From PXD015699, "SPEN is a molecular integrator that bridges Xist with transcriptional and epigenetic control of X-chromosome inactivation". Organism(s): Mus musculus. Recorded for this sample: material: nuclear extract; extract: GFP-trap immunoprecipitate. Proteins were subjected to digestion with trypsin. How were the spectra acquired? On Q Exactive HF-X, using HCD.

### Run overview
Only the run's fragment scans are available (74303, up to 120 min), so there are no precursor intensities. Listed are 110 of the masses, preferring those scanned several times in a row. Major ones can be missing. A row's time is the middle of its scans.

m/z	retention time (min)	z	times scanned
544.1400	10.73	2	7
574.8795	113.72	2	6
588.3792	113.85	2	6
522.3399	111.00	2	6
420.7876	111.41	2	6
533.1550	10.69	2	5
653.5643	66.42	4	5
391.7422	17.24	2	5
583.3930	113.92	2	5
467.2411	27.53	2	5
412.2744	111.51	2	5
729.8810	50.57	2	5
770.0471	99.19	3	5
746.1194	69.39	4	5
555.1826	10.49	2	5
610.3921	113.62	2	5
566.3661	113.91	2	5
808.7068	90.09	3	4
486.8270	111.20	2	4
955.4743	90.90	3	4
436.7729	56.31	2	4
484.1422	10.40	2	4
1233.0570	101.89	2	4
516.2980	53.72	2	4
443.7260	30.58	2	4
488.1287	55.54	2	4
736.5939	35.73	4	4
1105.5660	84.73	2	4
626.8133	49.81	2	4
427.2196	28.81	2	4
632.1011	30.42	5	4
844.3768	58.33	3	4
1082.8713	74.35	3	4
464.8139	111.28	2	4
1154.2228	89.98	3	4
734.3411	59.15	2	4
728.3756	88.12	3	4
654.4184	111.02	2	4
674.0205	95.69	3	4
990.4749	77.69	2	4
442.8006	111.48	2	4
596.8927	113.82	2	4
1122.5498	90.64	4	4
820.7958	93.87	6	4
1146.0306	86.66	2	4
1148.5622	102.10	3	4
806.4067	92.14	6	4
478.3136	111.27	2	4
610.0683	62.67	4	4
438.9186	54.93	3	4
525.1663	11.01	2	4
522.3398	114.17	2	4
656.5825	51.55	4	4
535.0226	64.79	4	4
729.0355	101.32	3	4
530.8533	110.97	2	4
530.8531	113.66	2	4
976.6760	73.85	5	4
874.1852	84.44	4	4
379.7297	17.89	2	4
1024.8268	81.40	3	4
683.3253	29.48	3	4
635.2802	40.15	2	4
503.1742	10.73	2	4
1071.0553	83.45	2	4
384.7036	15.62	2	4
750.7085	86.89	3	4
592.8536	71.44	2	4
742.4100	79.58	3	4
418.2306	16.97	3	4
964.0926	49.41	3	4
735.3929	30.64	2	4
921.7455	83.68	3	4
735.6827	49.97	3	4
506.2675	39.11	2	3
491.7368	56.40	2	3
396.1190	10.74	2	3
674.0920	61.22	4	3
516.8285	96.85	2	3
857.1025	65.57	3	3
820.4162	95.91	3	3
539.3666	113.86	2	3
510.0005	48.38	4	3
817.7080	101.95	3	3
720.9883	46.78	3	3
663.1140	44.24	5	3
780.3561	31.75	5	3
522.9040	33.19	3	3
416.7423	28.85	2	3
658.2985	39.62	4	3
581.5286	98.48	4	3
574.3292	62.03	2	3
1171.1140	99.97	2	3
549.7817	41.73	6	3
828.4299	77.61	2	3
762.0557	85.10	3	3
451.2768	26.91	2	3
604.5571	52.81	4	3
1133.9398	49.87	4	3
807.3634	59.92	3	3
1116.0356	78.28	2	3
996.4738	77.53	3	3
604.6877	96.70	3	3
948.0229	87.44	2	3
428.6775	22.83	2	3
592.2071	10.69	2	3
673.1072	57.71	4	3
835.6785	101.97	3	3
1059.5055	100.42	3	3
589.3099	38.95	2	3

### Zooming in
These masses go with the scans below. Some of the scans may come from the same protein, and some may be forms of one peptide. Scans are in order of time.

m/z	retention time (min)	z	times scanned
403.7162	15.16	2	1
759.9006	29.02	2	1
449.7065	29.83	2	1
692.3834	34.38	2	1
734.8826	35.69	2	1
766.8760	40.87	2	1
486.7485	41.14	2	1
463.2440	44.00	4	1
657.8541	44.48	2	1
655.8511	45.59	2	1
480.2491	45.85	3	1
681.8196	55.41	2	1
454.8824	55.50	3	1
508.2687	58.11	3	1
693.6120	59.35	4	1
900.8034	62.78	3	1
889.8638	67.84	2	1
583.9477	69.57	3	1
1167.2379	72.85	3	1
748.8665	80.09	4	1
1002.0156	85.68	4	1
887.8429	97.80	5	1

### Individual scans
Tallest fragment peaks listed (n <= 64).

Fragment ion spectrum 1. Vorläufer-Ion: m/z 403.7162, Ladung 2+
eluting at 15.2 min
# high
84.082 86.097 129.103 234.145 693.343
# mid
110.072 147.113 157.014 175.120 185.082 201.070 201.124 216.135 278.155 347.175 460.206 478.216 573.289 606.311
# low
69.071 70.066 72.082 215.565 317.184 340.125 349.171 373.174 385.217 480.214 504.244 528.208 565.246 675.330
Peptide call: ISKEDSK [0.98]
Source protein: Protein FRG1 (Frg1, P97376) (or a close relative)
Matched peaks: {"y1": 147.113, "y2": 234.145, "y3": 349.171, "y4": 478.216, "y5": 606.311, "y6": 693.343, "y6 2+": 347.175, "b2": 201.124, "b5": 573.289, "y1-H2O": 129.103, "y2-H2O": 216.135, "y4-H2O": 460.206, "y6-H2O": 675.330, "int(KED)": 373.174, "immonium K-NH3": 84.082, "immonium L/I": 86.097}

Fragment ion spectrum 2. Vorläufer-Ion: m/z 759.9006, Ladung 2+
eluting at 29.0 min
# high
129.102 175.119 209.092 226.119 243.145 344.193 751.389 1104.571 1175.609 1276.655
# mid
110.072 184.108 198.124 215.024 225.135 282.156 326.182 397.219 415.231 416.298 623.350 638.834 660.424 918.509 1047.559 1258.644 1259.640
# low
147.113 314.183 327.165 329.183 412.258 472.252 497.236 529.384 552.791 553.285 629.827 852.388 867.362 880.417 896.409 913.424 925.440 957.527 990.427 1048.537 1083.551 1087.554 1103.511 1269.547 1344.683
Peptide call: NKTAGEEEMIKIR [0.99]
Source protein: Protein FRG1 (Frg1, P97376)
Matched peaks: {"y1": 175.119, "y3": 416.298, "y4": 529.384, "y5": 660.424, "y7": 918.509, "y8": 1047.559, "y9": 1104.571, "y9 2+": 552.791, "y10": 1175.609, "y11": 1276.655, "y11 2+": 638.834, "b2": 243.145, "b3": 344.193, "b4": 415.231, "b5": 472.252, "b9": 990.427, "b10": 1103.511, "b12": 1344.683, "y9-NH3": 1087.554, "y11-H2O": 1258.644, "y11-NH3": 1259.640, "y11-H2O 2+": 629.827, "b2-H2O": 225.135, "b2-NH3": 226.119, "b3-H2O": 326.182, "b3-NH3": 327.165, "b4-H2O": 397.219, "prec-NH3 2+": 751.389}

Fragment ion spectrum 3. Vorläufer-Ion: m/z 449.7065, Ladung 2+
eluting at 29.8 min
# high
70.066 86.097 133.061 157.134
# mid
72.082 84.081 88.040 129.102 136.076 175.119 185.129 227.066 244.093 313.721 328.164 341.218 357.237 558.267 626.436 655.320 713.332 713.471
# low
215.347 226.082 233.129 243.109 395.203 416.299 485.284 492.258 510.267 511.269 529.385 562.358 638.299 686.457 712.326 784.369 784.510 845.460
Peptide call: DQPYGRY [0.90]
Source protein: KH domain-containing, RNA-binding, signal transduction-associated protein 3 (Khdrbs3, Q9R226)
Matched peaks: {"y3": 395.203, "y4": 558.267, "y5": 655.320, "y5 2+": 328.164, "b2": 244.093, "y5-NH3": 638.299, "b2-H2O": 226.082, "b2-NH3": 227.066, "a1": 88.040, "immonium P": 70.066, "immonium Y": 136.076}
Likely also present: LASPLLKR, charge 2, m/z 449.30; its peaks: y1 175.119, b2 185.129, y3 416.299, y4 529.385, y5 626.436, y6 713.471

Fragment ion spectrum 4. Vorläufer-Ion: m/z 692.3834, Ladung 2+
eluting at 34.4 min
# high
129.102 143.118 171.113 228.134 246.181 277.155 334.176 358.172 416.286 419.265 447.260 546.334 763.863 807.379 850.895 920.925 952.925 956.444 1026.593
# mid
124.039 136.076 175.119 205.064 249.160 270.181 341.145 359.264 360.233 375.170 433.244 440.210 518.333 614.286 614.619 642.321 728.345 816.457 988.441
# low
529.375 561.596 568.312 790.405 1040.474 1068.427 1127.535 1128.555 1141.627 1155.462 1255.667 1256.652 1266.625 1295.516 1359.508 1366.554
Peptide call: KNDPLPVSTVGTR [0.90]
Source protein: Integrator complex subunit 13 (IntS13, Q8QZV7)
Matched peaks: {"y1": 175.119, "y8": 816.457, "y10": 1026.593, "y11": 1141.627, "y12": 1255.667, "b3": 358.172, "b5": 568.312, "b3-NH3": 341.145}

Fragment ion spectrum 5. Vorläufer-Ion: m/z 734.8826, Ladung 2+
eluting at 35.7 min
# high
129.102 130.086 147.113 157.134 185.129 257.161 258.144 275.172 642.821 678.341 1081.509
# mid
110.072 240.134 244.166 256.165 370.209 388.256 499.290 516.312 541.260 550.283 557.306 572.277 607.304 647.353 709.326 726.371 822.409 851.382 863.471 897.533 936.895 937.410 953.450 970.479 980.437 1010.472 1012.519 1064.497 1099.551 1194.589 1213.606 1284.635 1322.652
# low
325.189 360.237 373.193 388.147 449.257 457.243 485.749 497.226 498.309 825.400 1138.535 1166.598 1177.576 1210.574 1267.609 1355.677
Peptide call: LAANSDHLMQIQK [0.99]
Source protein: Integrator complex subunit 13 (IntS13, Q8QZV7)
Matched peaks: {"y1": 147.113, "y2": 275.172, "y3": 388.256, "y4": 516.312, "y5": 647.353, "y7 2+": 449.257, "y8": 1012.519, "y9": 1099.551, "y9 2+": 550.283, "y10": 1213.606, "y10 2+": 607.304, "y11": 1284.635, "y11 2+": 642.821, "y12": 1355.677, "y12 2+": 678.341, "b2": 185.129, "b3": 256.165, "b4": 370.209, "b5": 457.243, "b7": 709.326, "b8": 822.409, "b9": 953.450, "b10": 1081.509, "b10 2+": 541.260, "b11": 1194.589, "b12": 1322.652, "y1-H2O": 129.102, "y1-NH3": 130.086, "y2-H2O": 257.161, "y2-NH3": 258.144, "y4-NH3": 499.290, "y11-NH3": 1267.609, "b11-NH3": 1177.576, "a2": 157.134, "a11": 1166.598, "prec-NH3 2+": 726.371, "int(LMQ)": 373.193, "int(ANSD)": 388.147, "immonium H": 110.072}

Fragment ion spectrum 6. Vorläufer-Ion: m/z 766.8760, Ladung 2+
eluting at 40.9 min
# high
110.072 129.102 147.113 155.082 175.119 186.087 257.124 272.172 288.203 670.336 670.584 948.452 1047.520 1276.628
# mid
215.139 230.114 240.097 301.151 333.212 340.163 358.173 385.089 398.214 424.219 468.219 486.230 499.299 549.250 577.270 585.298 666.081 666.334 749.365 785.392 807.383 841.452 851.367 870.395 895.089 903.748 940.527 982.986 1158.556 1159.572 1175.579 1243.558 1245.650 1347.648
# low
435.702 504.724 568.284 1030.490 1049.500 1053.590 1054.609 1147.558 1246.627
Peptide call: NAATQVYNGDNIPR [0.99]
Source protein: Zinc finger and SCAN domain containing 4E (Zscan4e, A0A1B0GRE8)
Matched peaks: {"y1": 175.119, "y2": 272.172, "y4": 499.299, "y7": 785.392, "y8": 948.452, "y9": 1047.520, "y10": 1175.579, "y11": 1276.628, "b2": 186.087, "b3": 257.124, "b4": 358.173, "b5": 486.230, "b6": 585.298, "y9-NH3": 1030.490, "y10-NH3": 1158.556, "b3-NH3": 240.097, "b4-H2O": 340.163, "b5-H2O": 468.219, "b12-H2O": 1243.558, "int(TQ)": 230.114, "int(ATQ)": 301.151}
Likely also present: ALQHM[Oxidation]AAMSSAQIVSATAIHNK, charge 3, m/z 766.06; its peaks: y1 147.113, y3 398.214, y8 841.452, b8 870.395, y9 940.527

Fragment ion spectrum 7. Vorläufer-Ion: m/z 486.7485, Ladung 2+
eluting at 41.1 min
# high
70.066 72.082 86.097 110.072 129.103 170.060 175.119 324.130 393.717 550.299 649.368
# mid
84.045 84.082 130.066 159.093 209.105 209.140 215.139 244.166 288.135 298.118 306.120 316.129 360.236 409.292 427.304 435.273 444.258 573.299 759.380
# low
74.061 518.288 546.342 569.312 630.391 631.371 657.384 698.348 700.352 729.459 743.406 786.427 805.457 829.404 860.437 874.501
Peptide call: DAHVDFLR [0.99]
Source protein: Integrator complex subunit 13 (IntS13, Q8QZV7)
Matched peaks: {"y1": 175.119, "y3": 435.273, "y4": 550.299, "y5": 649.368, "y6": 786.427, "y6 2+": 393.717, "b3": 324.130, "b3-H2O": 306.120, "int(AH)": 209.105, "immonium V": 72.082, "immonium L/I": 86.097, "immonium H": 110.072}

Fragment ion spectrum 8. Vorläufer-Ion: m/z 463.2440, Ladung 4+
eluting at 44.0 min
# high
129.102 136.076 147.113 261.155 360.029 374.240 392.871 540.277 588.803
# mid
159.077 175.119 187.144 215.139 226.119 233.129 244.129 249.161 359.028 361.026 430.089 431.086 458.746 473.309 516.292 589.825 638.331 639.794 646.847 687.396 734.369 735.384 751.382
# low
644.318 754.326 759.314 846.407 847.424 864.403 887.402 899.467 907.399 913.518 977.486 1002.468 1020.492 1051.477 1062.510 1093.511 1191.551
Peptide call: GEGKEEEKYIDVVINK [0.99]
Source protein: KH domain-containing, RNA-binding, signal transduction-associated protein 3 (Khdrbs3, Q9R226)
Matched peaks: {"y1": 147.113, "y2": 261.155, "y3": 374.240, "y4": 473.309, "y6": 687.396, "b7": 759.314, "b8": 887.402, "b11 2+": 639.794, "y1-H2O": 129.102, "y2-NH3": 244.129, "a2": 159.077, "immonium Y": 136.076}

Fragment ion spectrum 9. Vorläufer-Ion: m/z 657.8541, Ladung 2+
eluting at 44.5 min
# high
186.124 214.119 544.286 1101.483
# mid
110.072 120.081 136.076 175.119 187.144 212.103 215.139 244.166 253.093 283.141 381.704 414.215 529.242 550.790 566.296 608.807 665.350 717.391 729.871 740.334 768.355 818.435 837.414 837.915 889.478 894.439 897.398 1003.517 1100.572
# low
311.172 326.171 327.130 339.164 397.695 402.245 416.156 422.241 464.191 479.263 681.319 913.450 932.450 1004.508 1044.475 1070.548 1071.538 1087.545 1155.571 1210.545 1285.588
Peptide call: TLPNATTVDNIR [0.99]
Source protein: DNA mismatch repair protein Mlh1 (Mlh1, Q9JK91)
Matched peaks: {"y1": 175.119, "y3": 402.245, "y6": 717.391, "y7": 818.435, "y8": 889.478, "y9": 1003.517, "y10": 1100.572, "y10 2+": 550.790, "b2": 215.139, "b5-H2O": 479.263, "a2": 187.144, "int(PNA)": 283.141}
Likely also present: NVGFESDSGGAFK, charge 2, m/z 657.80; its peaks: b2 214.119, y4 422.241, y6 566.296, y7 681.319, y8 768.355, y9 897.398, y11 1101.483

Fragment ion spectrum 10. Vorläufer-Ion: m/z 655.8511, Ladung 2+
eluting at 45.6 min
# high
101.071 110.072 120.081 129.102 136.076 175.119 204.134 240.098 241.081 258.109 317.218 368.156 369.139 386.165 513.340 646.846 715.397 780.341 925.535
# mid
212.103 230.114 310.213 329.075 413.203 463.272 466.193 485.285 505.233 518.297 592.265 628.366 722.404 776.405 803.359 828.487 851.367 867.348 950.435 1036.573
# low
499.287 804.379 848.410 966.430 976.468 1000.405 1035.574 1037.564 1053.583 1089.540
Peptide call: QEQPISDPVLGK [0.99]
Source protein: Zinc finger and SCAN domain containing 4E (Zscan4e, A0A1B0GRE8)
Matched peaks: {"y2": 204.134, "y3": 317.218, "y5": 513.340, "y6": 628.366, "y7": 715.397, "y8": 828.487, "y9": 925.535, "y9 2+": 463.272, "b2": 258.109, "b3": 386.165, "y1-H2O": 129.102, "y10-H2O": 1035.574, "y10-NH3": 1036.573, "y10-H2O 2+": 518.297, "b2-H2O": 240.098, "b2-NH3": 241.081, "b3-H2O": 368.156, "b3-NH3": 369.139, "b4-NH3": 466.193, "b9-H2O": 976.468, "a1": 101.071, "a2": 230.114, "prec-H2O 2+": 646.846, "int(PVL)": 310.213, "int(PISD)": 413.203}

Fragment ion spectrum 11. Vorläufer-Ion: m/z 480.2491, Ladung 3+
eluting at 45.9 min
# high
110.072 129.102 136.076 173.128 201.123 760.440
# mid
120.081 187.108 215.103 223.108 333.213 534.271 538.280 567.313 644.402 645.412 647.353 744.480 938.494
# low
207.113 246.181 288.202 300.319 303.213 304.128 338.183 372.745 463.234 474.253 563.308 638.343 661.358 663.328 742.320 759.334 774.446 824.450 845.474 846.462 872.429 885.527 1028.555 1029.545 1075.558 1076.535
Peptide call: YSIHNSGISFSVK [0.99]
Source protein: DNA mismatch repair protein Mlh1 (Mlh1, Q9JK91)
Matched peaks: {"y2": 246.181, "y3": 333.213, "y5": 567.313, "y8": 824.450, "y9": 938.494, "y10": 1075.558, "y10 2+": 538.280, "y12 2+": 638.343, "b7": 759.334, "b8": 872.429, "y1-H2O": 129.102, "b7-NH3": 742.320, "a2": 223.108, "int(SV)": 187.108, "int(SIH)": 338.183, "immonium H": 110.072, "immonium F": 120.081, "immonium Y": 136.076}
Likely also present: TVLIACNVK, charge 2, m/z 480.78; its peaks: b2 201.123, y4 463.234, y5 534.271, y6 647.353, y7 760.440

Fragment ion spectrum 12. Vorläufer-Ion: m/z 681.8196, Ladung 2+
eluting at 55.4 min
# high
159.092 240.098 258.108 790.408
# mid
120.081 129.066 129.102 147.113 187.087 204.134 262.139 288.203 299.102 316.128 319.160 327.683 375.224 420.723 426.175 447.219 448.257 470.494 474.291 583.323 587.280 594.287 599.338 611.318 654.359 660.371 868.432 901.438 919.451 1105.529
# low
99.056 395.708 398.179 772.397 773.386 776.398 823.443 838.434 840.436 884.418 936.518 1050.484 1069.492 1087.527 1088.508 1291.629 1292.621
Peptide call: EQWEPVFQDGK [0.99]
Source protein: Protein FRG1 (Frg1, P97376)
Matched peaks: {"y1": 147.113, "y2": 204.134, "y3": 319.160, "y4": 447.219, "y5": 594.287, "y7": 790.408, "y7 2+": 395.708, "y8": 919.451, "y9": 1105.529, "b2": 258.108, "y1-H2O": 129.102, "y7-H2O": 772.397, "y7-NH3": 773.386, "y8-H2O": 901.438, "y9-H2O": 1087.527, "y9-NH3": 1088.508, "b2-H2O": 240.098, "b3-H2O": 426.175, "int(WE)": 316.128, "int(PVFQD)": 587.280, "immonium F": 120.081, "immonium W": 159.092}

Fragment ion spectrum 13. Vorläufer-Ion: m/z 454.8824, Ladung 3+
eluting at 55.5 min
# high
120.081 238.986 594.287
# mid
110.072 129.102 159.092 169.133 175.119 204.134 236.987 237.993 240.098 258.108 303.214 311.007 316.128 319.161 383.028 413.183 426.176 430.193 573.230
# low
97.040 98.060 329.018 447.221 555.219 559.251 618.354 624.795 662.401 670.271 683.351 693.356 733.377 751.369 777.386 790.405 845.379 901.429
Same neutral mass as scan 12, in a different charge state and at about the same time. Shared peaks include scan 12's b2, y2, y3, y4, y5 and y7.
Peptide call: EQWEPVFQDGK [0.99]
Source protein: Protein FRG1 (Frg1, P97376)
Matched peaks: {"y2": 204.134, "y3": 319.161, "y4": 447.221, "y5": 594.287, "y6": 693.356, "y7": 790.405, "b2": 258.108, "b4": 573.230, "y1-H2O": 129.102, "y4-NH3": 430.193, "b2-H2O": 240.098, "b3-H2O": 426.176, "b4-H2O": 555.219, "int(WE)": 316.128, "int(WEP)": 413.183, "immonium F": 120.081, "immonium W": 159.092}

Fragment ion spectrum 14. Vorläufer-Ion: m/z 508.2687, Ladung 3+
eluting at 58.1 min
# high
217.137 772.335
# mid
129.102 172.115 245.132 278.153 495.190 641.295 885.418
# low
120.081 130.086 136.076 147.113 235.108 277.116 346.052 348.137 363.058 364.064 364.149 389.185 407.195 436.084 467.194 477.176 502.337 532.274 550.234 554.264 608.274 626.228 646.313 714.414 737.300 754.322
Peptide call: KFLIPDYNDEIR [0.90]
Source protein: KH domain-containing, RNA-binding, signal transduction-associated protein 3 (Khdrbs3, Q9R226)
Matched peaks: {"y4": 532.274, "y5": 646.313, "b4": 502.337, "b6": 714.414, "immonium F": 120.081, "immonium Y": 136.076}
Likely also present: MIMSFEMK, charge 2, m/z 508.73; its peaks: y1 147.113, b2 245.132, y2 278.153, y3 407.195, y4 554.264, y5 641.295, y6 772.335, y7 885.418

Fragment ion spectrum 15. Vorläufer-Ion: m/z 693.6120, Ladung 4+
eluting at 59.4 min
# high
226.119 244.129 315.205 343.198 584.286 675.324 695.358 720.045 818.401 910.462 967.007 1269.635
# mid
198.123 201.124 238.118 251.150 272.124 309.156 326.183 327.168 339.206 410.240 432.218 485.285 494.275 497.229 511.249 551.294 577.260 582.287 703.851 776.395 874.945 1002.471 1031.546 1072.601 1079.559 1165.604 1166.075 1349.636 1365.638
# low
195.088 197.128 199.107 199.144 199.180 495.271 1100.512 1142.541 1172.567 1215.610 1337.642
Peptide call: VSGVVGDPQLALSAAHPGLGEAHNPAGHL [0.99]
Source protein: Transcription factor E2-alpha (Tcf3, P15806)
Matched peaks: {"y3": 326.183, "y5": 494.275, "y10": 1002.471, "y12": 1172.567, "y13": 1269.635, "y14 2+": 703.851, "y17 2+": 818.401, "y18 2+": 874.945, "y19 2+": 910.462, "y20 2+": 967.007, "y22 2+": 1079.559, "y22 3+": 720.045, "y24 2+": 1165.604, "b3": 244.129, "b4": 343.198, "y2-H2O": 251.150, "b3-H2O": 226.119, "a4": 315.205, "int(GH)": 195.088, "int(VV)": 199.144, "int(LS)": 201.124, "int(VGD)": 272.124, "int(PQL)": 339.206, "int(PQLA)": 410.240}

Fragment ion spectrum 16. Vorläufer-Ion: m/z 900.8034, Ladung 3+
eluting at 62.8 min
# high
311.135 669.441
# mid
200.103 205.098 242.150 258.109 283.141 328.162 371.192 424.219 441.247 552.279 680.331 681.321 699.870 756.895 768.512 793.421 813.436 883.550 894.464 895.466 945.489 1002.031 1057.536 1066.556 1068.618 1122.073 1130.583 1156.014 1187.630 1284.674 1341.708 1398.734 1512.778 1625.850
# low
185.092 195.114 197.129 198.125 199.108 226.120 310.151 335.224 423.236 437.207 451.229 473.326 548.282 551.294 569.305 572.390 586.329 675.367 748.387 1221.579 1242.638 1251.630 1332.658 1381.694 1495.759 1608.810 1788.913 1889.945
Peptide call: QAQLQELTYLNGGSENADVPVVR[Methyl]GK [0.80]; or other [0.20]
Source protein: KH domain-containing, RNA-binding, signal transduction-associated protein 3 (Khdrbs3, Q9R226), if the peptide is right
Matched peaks: {"y4": 473.326, "y5": 572.390, "y6": 669.441, "y6 2+": 335.224, "y7": 768.512, "y10": 1068.618, "y13": 1341.708, "y14": 1398.734, "y14 2+": 699.870, "y15": 1512.778, "y15 2+": 756.895, "y16": 1625.850, "y16 2+": 813.436, "y17": 1788.913, "y18 2+": 945.489, "y19 2+": 1002.031, "y20 2+": 1066.556, "y21 2+": 1130.583, "b2": 200.103, "b3": 328.162, "b4": 441.247, "b5": 569.305, "y15-NH3": 1495.759, "y15-NH3 2+": 748.387, "y21-NH3 2+": 1122.073, "y23-NH3 2+": 1242.638, "b3-H2O": 310.151, "b3-NH3": 311.135, "b4-H2O": 423.236, "b4-NH3": 424.219, "b5-H2O": 551.294, "b5-NH3": 552.279, "b6-H2O": 680.331, "b6-NH3": 681.321, "b7-H2O": 793.421, "b8-H2O": 894.464, "b9-H2O": 1057.536, "int(VP)": 197.129, "int(QL)": 242.150, "int(QE)": 258.109, "int(LQE)": 371.192}

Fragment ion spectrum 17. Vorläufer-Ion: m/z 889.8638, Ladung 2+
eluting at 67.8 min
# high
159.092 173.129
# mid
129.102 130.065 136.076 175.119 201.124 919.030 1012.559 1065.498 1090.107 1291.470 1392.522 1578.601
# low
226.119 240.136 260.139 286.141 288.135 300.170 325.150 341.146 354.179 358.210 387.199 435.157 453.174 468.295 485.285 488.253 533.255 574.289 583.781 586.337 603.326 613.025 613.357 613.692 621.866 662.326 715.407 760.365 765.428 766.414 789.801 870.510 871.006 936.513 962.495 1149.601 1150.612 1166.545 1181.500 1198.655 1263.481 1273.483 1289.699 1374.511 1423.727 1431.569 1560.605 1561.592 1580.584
Peptide call: not identified

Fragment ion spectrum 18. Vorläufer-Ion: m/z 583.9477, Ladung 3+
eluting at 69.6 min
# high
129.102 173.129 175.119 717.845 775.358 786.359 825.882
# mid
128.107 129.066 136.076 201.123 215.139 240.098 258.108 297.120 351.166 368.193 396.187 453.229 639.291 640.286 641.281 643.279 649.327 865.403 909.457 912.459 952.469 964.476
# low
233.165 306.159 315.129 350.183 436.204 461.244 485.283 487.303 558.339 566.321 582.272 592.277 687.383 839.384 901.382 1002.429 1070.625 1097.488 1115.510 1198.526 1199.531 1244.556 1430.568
Peptide call: VTDYRITDFGEFMR [0.99]
Source protein: Integrator complex subunit 13 (IntS13, Q8QZV7)
Matched peaks: {"y1": 175.119, "y2": 306.159, "y3": 453.229, "y4": 582.272, "y5": 639.291, "y6": 786.359, "y7": 901.382, "y8": 1002.429, "y9": 1115.510, "y11 2+": 717.845, "y12 2+": 775.358, "y13 2+": 825.882, "b2": 201.123, "b8": 964.476, "y3-NH3": 436.204, "a2": 173.129, "int(IT)": 215.139, "immonium Y": 136.076}

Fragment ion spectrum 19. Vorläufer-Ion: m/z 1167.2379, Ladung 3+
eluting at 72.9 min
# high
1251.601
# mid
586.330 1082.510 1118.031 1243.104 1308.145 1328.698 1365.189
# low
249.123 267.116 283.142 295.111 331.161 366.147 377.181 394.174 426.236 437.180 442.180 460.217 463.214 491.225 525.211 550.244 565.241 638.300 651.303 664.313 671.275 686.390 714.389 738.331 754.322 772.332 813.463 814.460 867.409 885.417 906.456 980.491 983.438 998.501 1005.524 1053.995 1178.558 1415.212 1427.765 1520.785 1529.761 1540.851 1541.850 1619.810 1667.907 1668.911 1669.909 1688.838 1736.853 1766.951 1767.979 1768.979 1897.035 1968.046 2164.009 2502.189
Peptide call: MYFTQTLLPGLAGPSGEAARPTTGVASSSTSGSGDK [0.90]
Source protein: DNA mismatch repair protein Mlh1 (Mlh1, Q9JK91)
Matched peaks: {"y5": 463.214, "y6": 550.244, "y7": 651.303, "y8": 738.331, "y11": 983.438, "y12": 1082.510, "y19": 1736.853, "y23 2+": 1053.995, "y24": 2164.009, "y25 2+": 1118.031, "y28": 2502.189, "y28 2+": 1251.601, "y29 2+": 1308.145, "y31 2+": 1415.212, "y33 2+": 1529.761, "b2": 295.111, "b3": 442.180, "b5": 671.275, "b6": 772.332, "b7": 885.417, "b8": 998.501, "b34 2+": 1619.810, "y28-NH3 2+": 1243.104, "y33-H2O 2+": 1520.785, "b4-H2O": 525.211, "b6-H2O": 754.322, "b7-H2O": 867.409, "b8-H2O": 980.491, "a2": 267.116, "int(FT)": 249.123, "int(TQT)": 331.161, "int(FTQ)": 377.181}

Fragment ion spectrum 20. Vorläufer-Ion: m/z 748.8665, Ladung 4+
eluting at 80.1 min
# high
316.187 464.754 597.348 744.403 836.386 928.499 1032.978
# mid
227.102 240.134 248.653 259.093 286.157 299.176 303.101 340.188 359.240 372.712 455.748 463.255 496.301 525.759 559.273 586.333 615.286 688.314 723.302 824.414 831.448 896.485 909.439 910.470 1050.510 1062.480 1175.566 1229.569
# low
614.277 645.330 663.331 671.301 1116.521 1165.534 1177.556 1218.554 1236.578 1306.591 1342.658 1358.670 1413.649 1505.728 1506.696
Peptide call: [Acetyl]-MEEKYLPELMAEKDSLDPSFTHALR [0.99]
Source protein: KH domain-containing, RNA-binding, signal transduction-associated protein 3 (Khdrbs3, Q9R226)
Matched peaks: {"y3": 359.240, "y4": 496.301, "y4 2+": 248.653, "y5": 597.348, "y5 2+": 299.176, "y6 2+": 372.712, "y7": 831.448, "y8": 928.499, "y8 2+": 464.754, "y12": 1358.670, "y16 2+": 909.439, "b2": 303.101, "b5": 723.302, "b6": 836.386, "b8": 1062.480, "b9": 1175.566, "b12": 1506.696, "b17 2+": 1032.978, "y8-H2O 2+": 455.748, "int(PE)": 227.102, "int(EE)": 259.093, "int(LPE)": 340.188}

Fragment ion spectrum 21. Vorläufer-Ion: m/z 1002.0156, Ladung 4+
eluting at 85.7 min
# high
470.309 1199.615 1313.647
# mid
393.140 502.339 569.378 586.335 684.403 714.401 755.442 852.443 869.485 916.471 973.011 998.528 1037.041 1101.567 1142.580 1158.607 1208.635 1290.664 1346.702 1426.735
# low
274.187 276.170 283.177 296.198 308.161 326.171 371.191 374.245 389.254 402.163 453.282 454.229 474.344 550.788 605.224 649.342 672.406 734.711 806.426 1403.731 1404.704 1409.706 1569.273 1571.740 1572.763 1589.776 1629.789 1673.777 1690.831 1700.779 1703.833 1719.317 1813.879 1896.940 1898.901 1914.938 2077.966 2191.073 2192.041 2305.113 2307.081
Peptide call: KFLIPDYNDEIRQAQLQELTYLNGGSENADVPVVR [0.99]
Source protein: KH domain-containing, RNA-binding, signal transduction-associated protein 3 (Khdrbs3, Q9R226)
Matched peaks: {"y2": 274.187, "y4": 470.309, "y5": 569.378, "y6": 684.403, "y7": 755.442, "y8": 869.485, "y9": 998.528, "y11": 1142.580, "y13": 1313.647, "y14": 1426.735, "y16": 1690.831, "y30 2+": 1703.833, "b2": 276.170, "b3": 389.254, "b4": 502.339, "b14 2+": 852.443, "b15 2+": 916.471, "b16 2+": 973.011, "b17 2+": 1037.041, "b18 2+": 1101.567, "b18 3+": 734.711, "b20 2+": 1208.635, "b22 2+": 1346.702, "b23 2+": 1403.731, "y4-NH3": 453.282, "y14-NH3": 1409.706, "y15-NH3": 1572.763, "a4": 474.344, "int(VPV)": 296.198, "int(IPD)": 326.171, "int(LQE)": 371.191, "int(FLI)": 374.245, "int(DYN)": 393.140, "int(SENA)": 402.163, "int(PDYND)": 605.224}

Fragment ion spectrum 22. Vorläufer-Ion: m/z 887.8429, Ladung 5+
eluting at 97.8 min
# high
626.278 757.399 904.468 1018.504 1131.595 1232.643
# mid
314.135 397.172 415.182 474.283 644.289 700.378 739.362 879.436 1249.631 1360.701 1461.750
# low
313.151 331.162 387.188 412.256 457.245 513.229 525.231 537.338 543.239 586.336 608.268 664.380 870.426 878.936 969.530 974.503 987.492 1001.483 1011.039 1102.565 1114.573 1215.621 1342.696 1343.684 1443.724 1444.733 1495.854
Peptide call: unassigned

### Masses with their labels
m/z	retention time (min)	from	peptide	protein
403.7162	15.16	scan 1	ISKEDSK	Frg1 (or a close relative)
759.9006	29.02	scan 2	NKTAGEEEMIKIR	Frg1
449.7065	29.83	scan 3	DQPYGRY	Khdrbs3
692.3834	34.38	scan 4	KNDPLPVSTVGTR	IntS13
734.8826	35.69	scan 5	LAANSDHLMQIQK	IntS13
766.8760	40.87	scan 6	NAATQVYNGDNIPR	Zscan4e
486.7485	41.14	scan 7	DAHVDFLR	IntS13
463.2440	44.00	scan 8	GEGKEEEKYIDVVINK	Khdrbs3
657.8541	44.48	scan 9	TLPNATTVDNIR	Mlh1
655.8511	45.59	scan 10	QEQPISDPVLGK	Zscan4e
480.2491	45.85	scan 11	YSIHNSGISFSVK	Mlh1
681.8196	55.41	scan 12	EQWEPVFQDGK	Frg1
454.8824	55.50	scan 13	EQWEPVFQDGK	Frg1
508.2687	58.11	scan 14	KFLIPDYNDEIR	Khdrbs3
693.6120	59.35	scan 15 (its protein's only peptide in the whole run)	VSGVVGDPQLALSAAHPGLGEAHNPAGHL	Tcf3 (rests on one peptide)
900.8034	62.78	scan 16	QAQLQELTYLNGGSENADVPVVR[Methyl]GK (uncertain)	Khdrbs3, if the peptide is right
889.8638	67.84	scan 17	unknown	-
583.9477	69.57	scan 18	VTDYRITDFGEFMR	IntS13
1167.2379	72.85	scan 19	MYFTQTLLPGLAGPSGEAARPTTGVASSSTSGSGDK	Mlh1
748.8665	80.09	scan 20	[Acetyl]-MEEKYLPELMAEKDSLDPSFTHALR	Khdrbs3
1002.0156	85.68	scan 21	KFLIPDYNDEIRQAQLQELTYLNGGSENADVPVVR	Khdrbs3
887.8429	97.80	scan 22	unknown	-

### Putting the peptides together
- Scans 1, 2, 12 and 13: 3 peptides of Protein FRG1 (Frg1, P97376). These scans cover residues 136-146, 169-181 and 223-229 of its 258 residues. 1 of the peptides could also come from a close relative.
- Scans 3, 8, 14, 20 and 21: 5 peptides of KH domain-containing, RNA-binding, signal transduction-associated protein 3 (Khdrbs3, Q9R226). These scans cover residues 1-25, 37-52, 153-187 and 340-346 of its 346 residues. Scan 16 may belong here too.
- Scans 4, 5, 7 and 18: 4 peptides of Integrator complex subunit 13 (IntS13, Q8QZV7). These scans cover residues 189-201, 288-295, 410-423 and 507-519 of its 732 residues.
- Scans 6 and 10: 2 peptides of Zinc finger and SCAN domain containing 4E (Zscan4e, A0A1B0GRE8). These scans cover residues 284-297 and 361-372 of its 505 residues.
- Scans 9, 11 and 19: 3 peptides of DNA mismatch repair protein Mlh1 (Mlh1, Q9JK91). These scans cover residues 183-195, 206-217 and 342-377 of its 760 residues.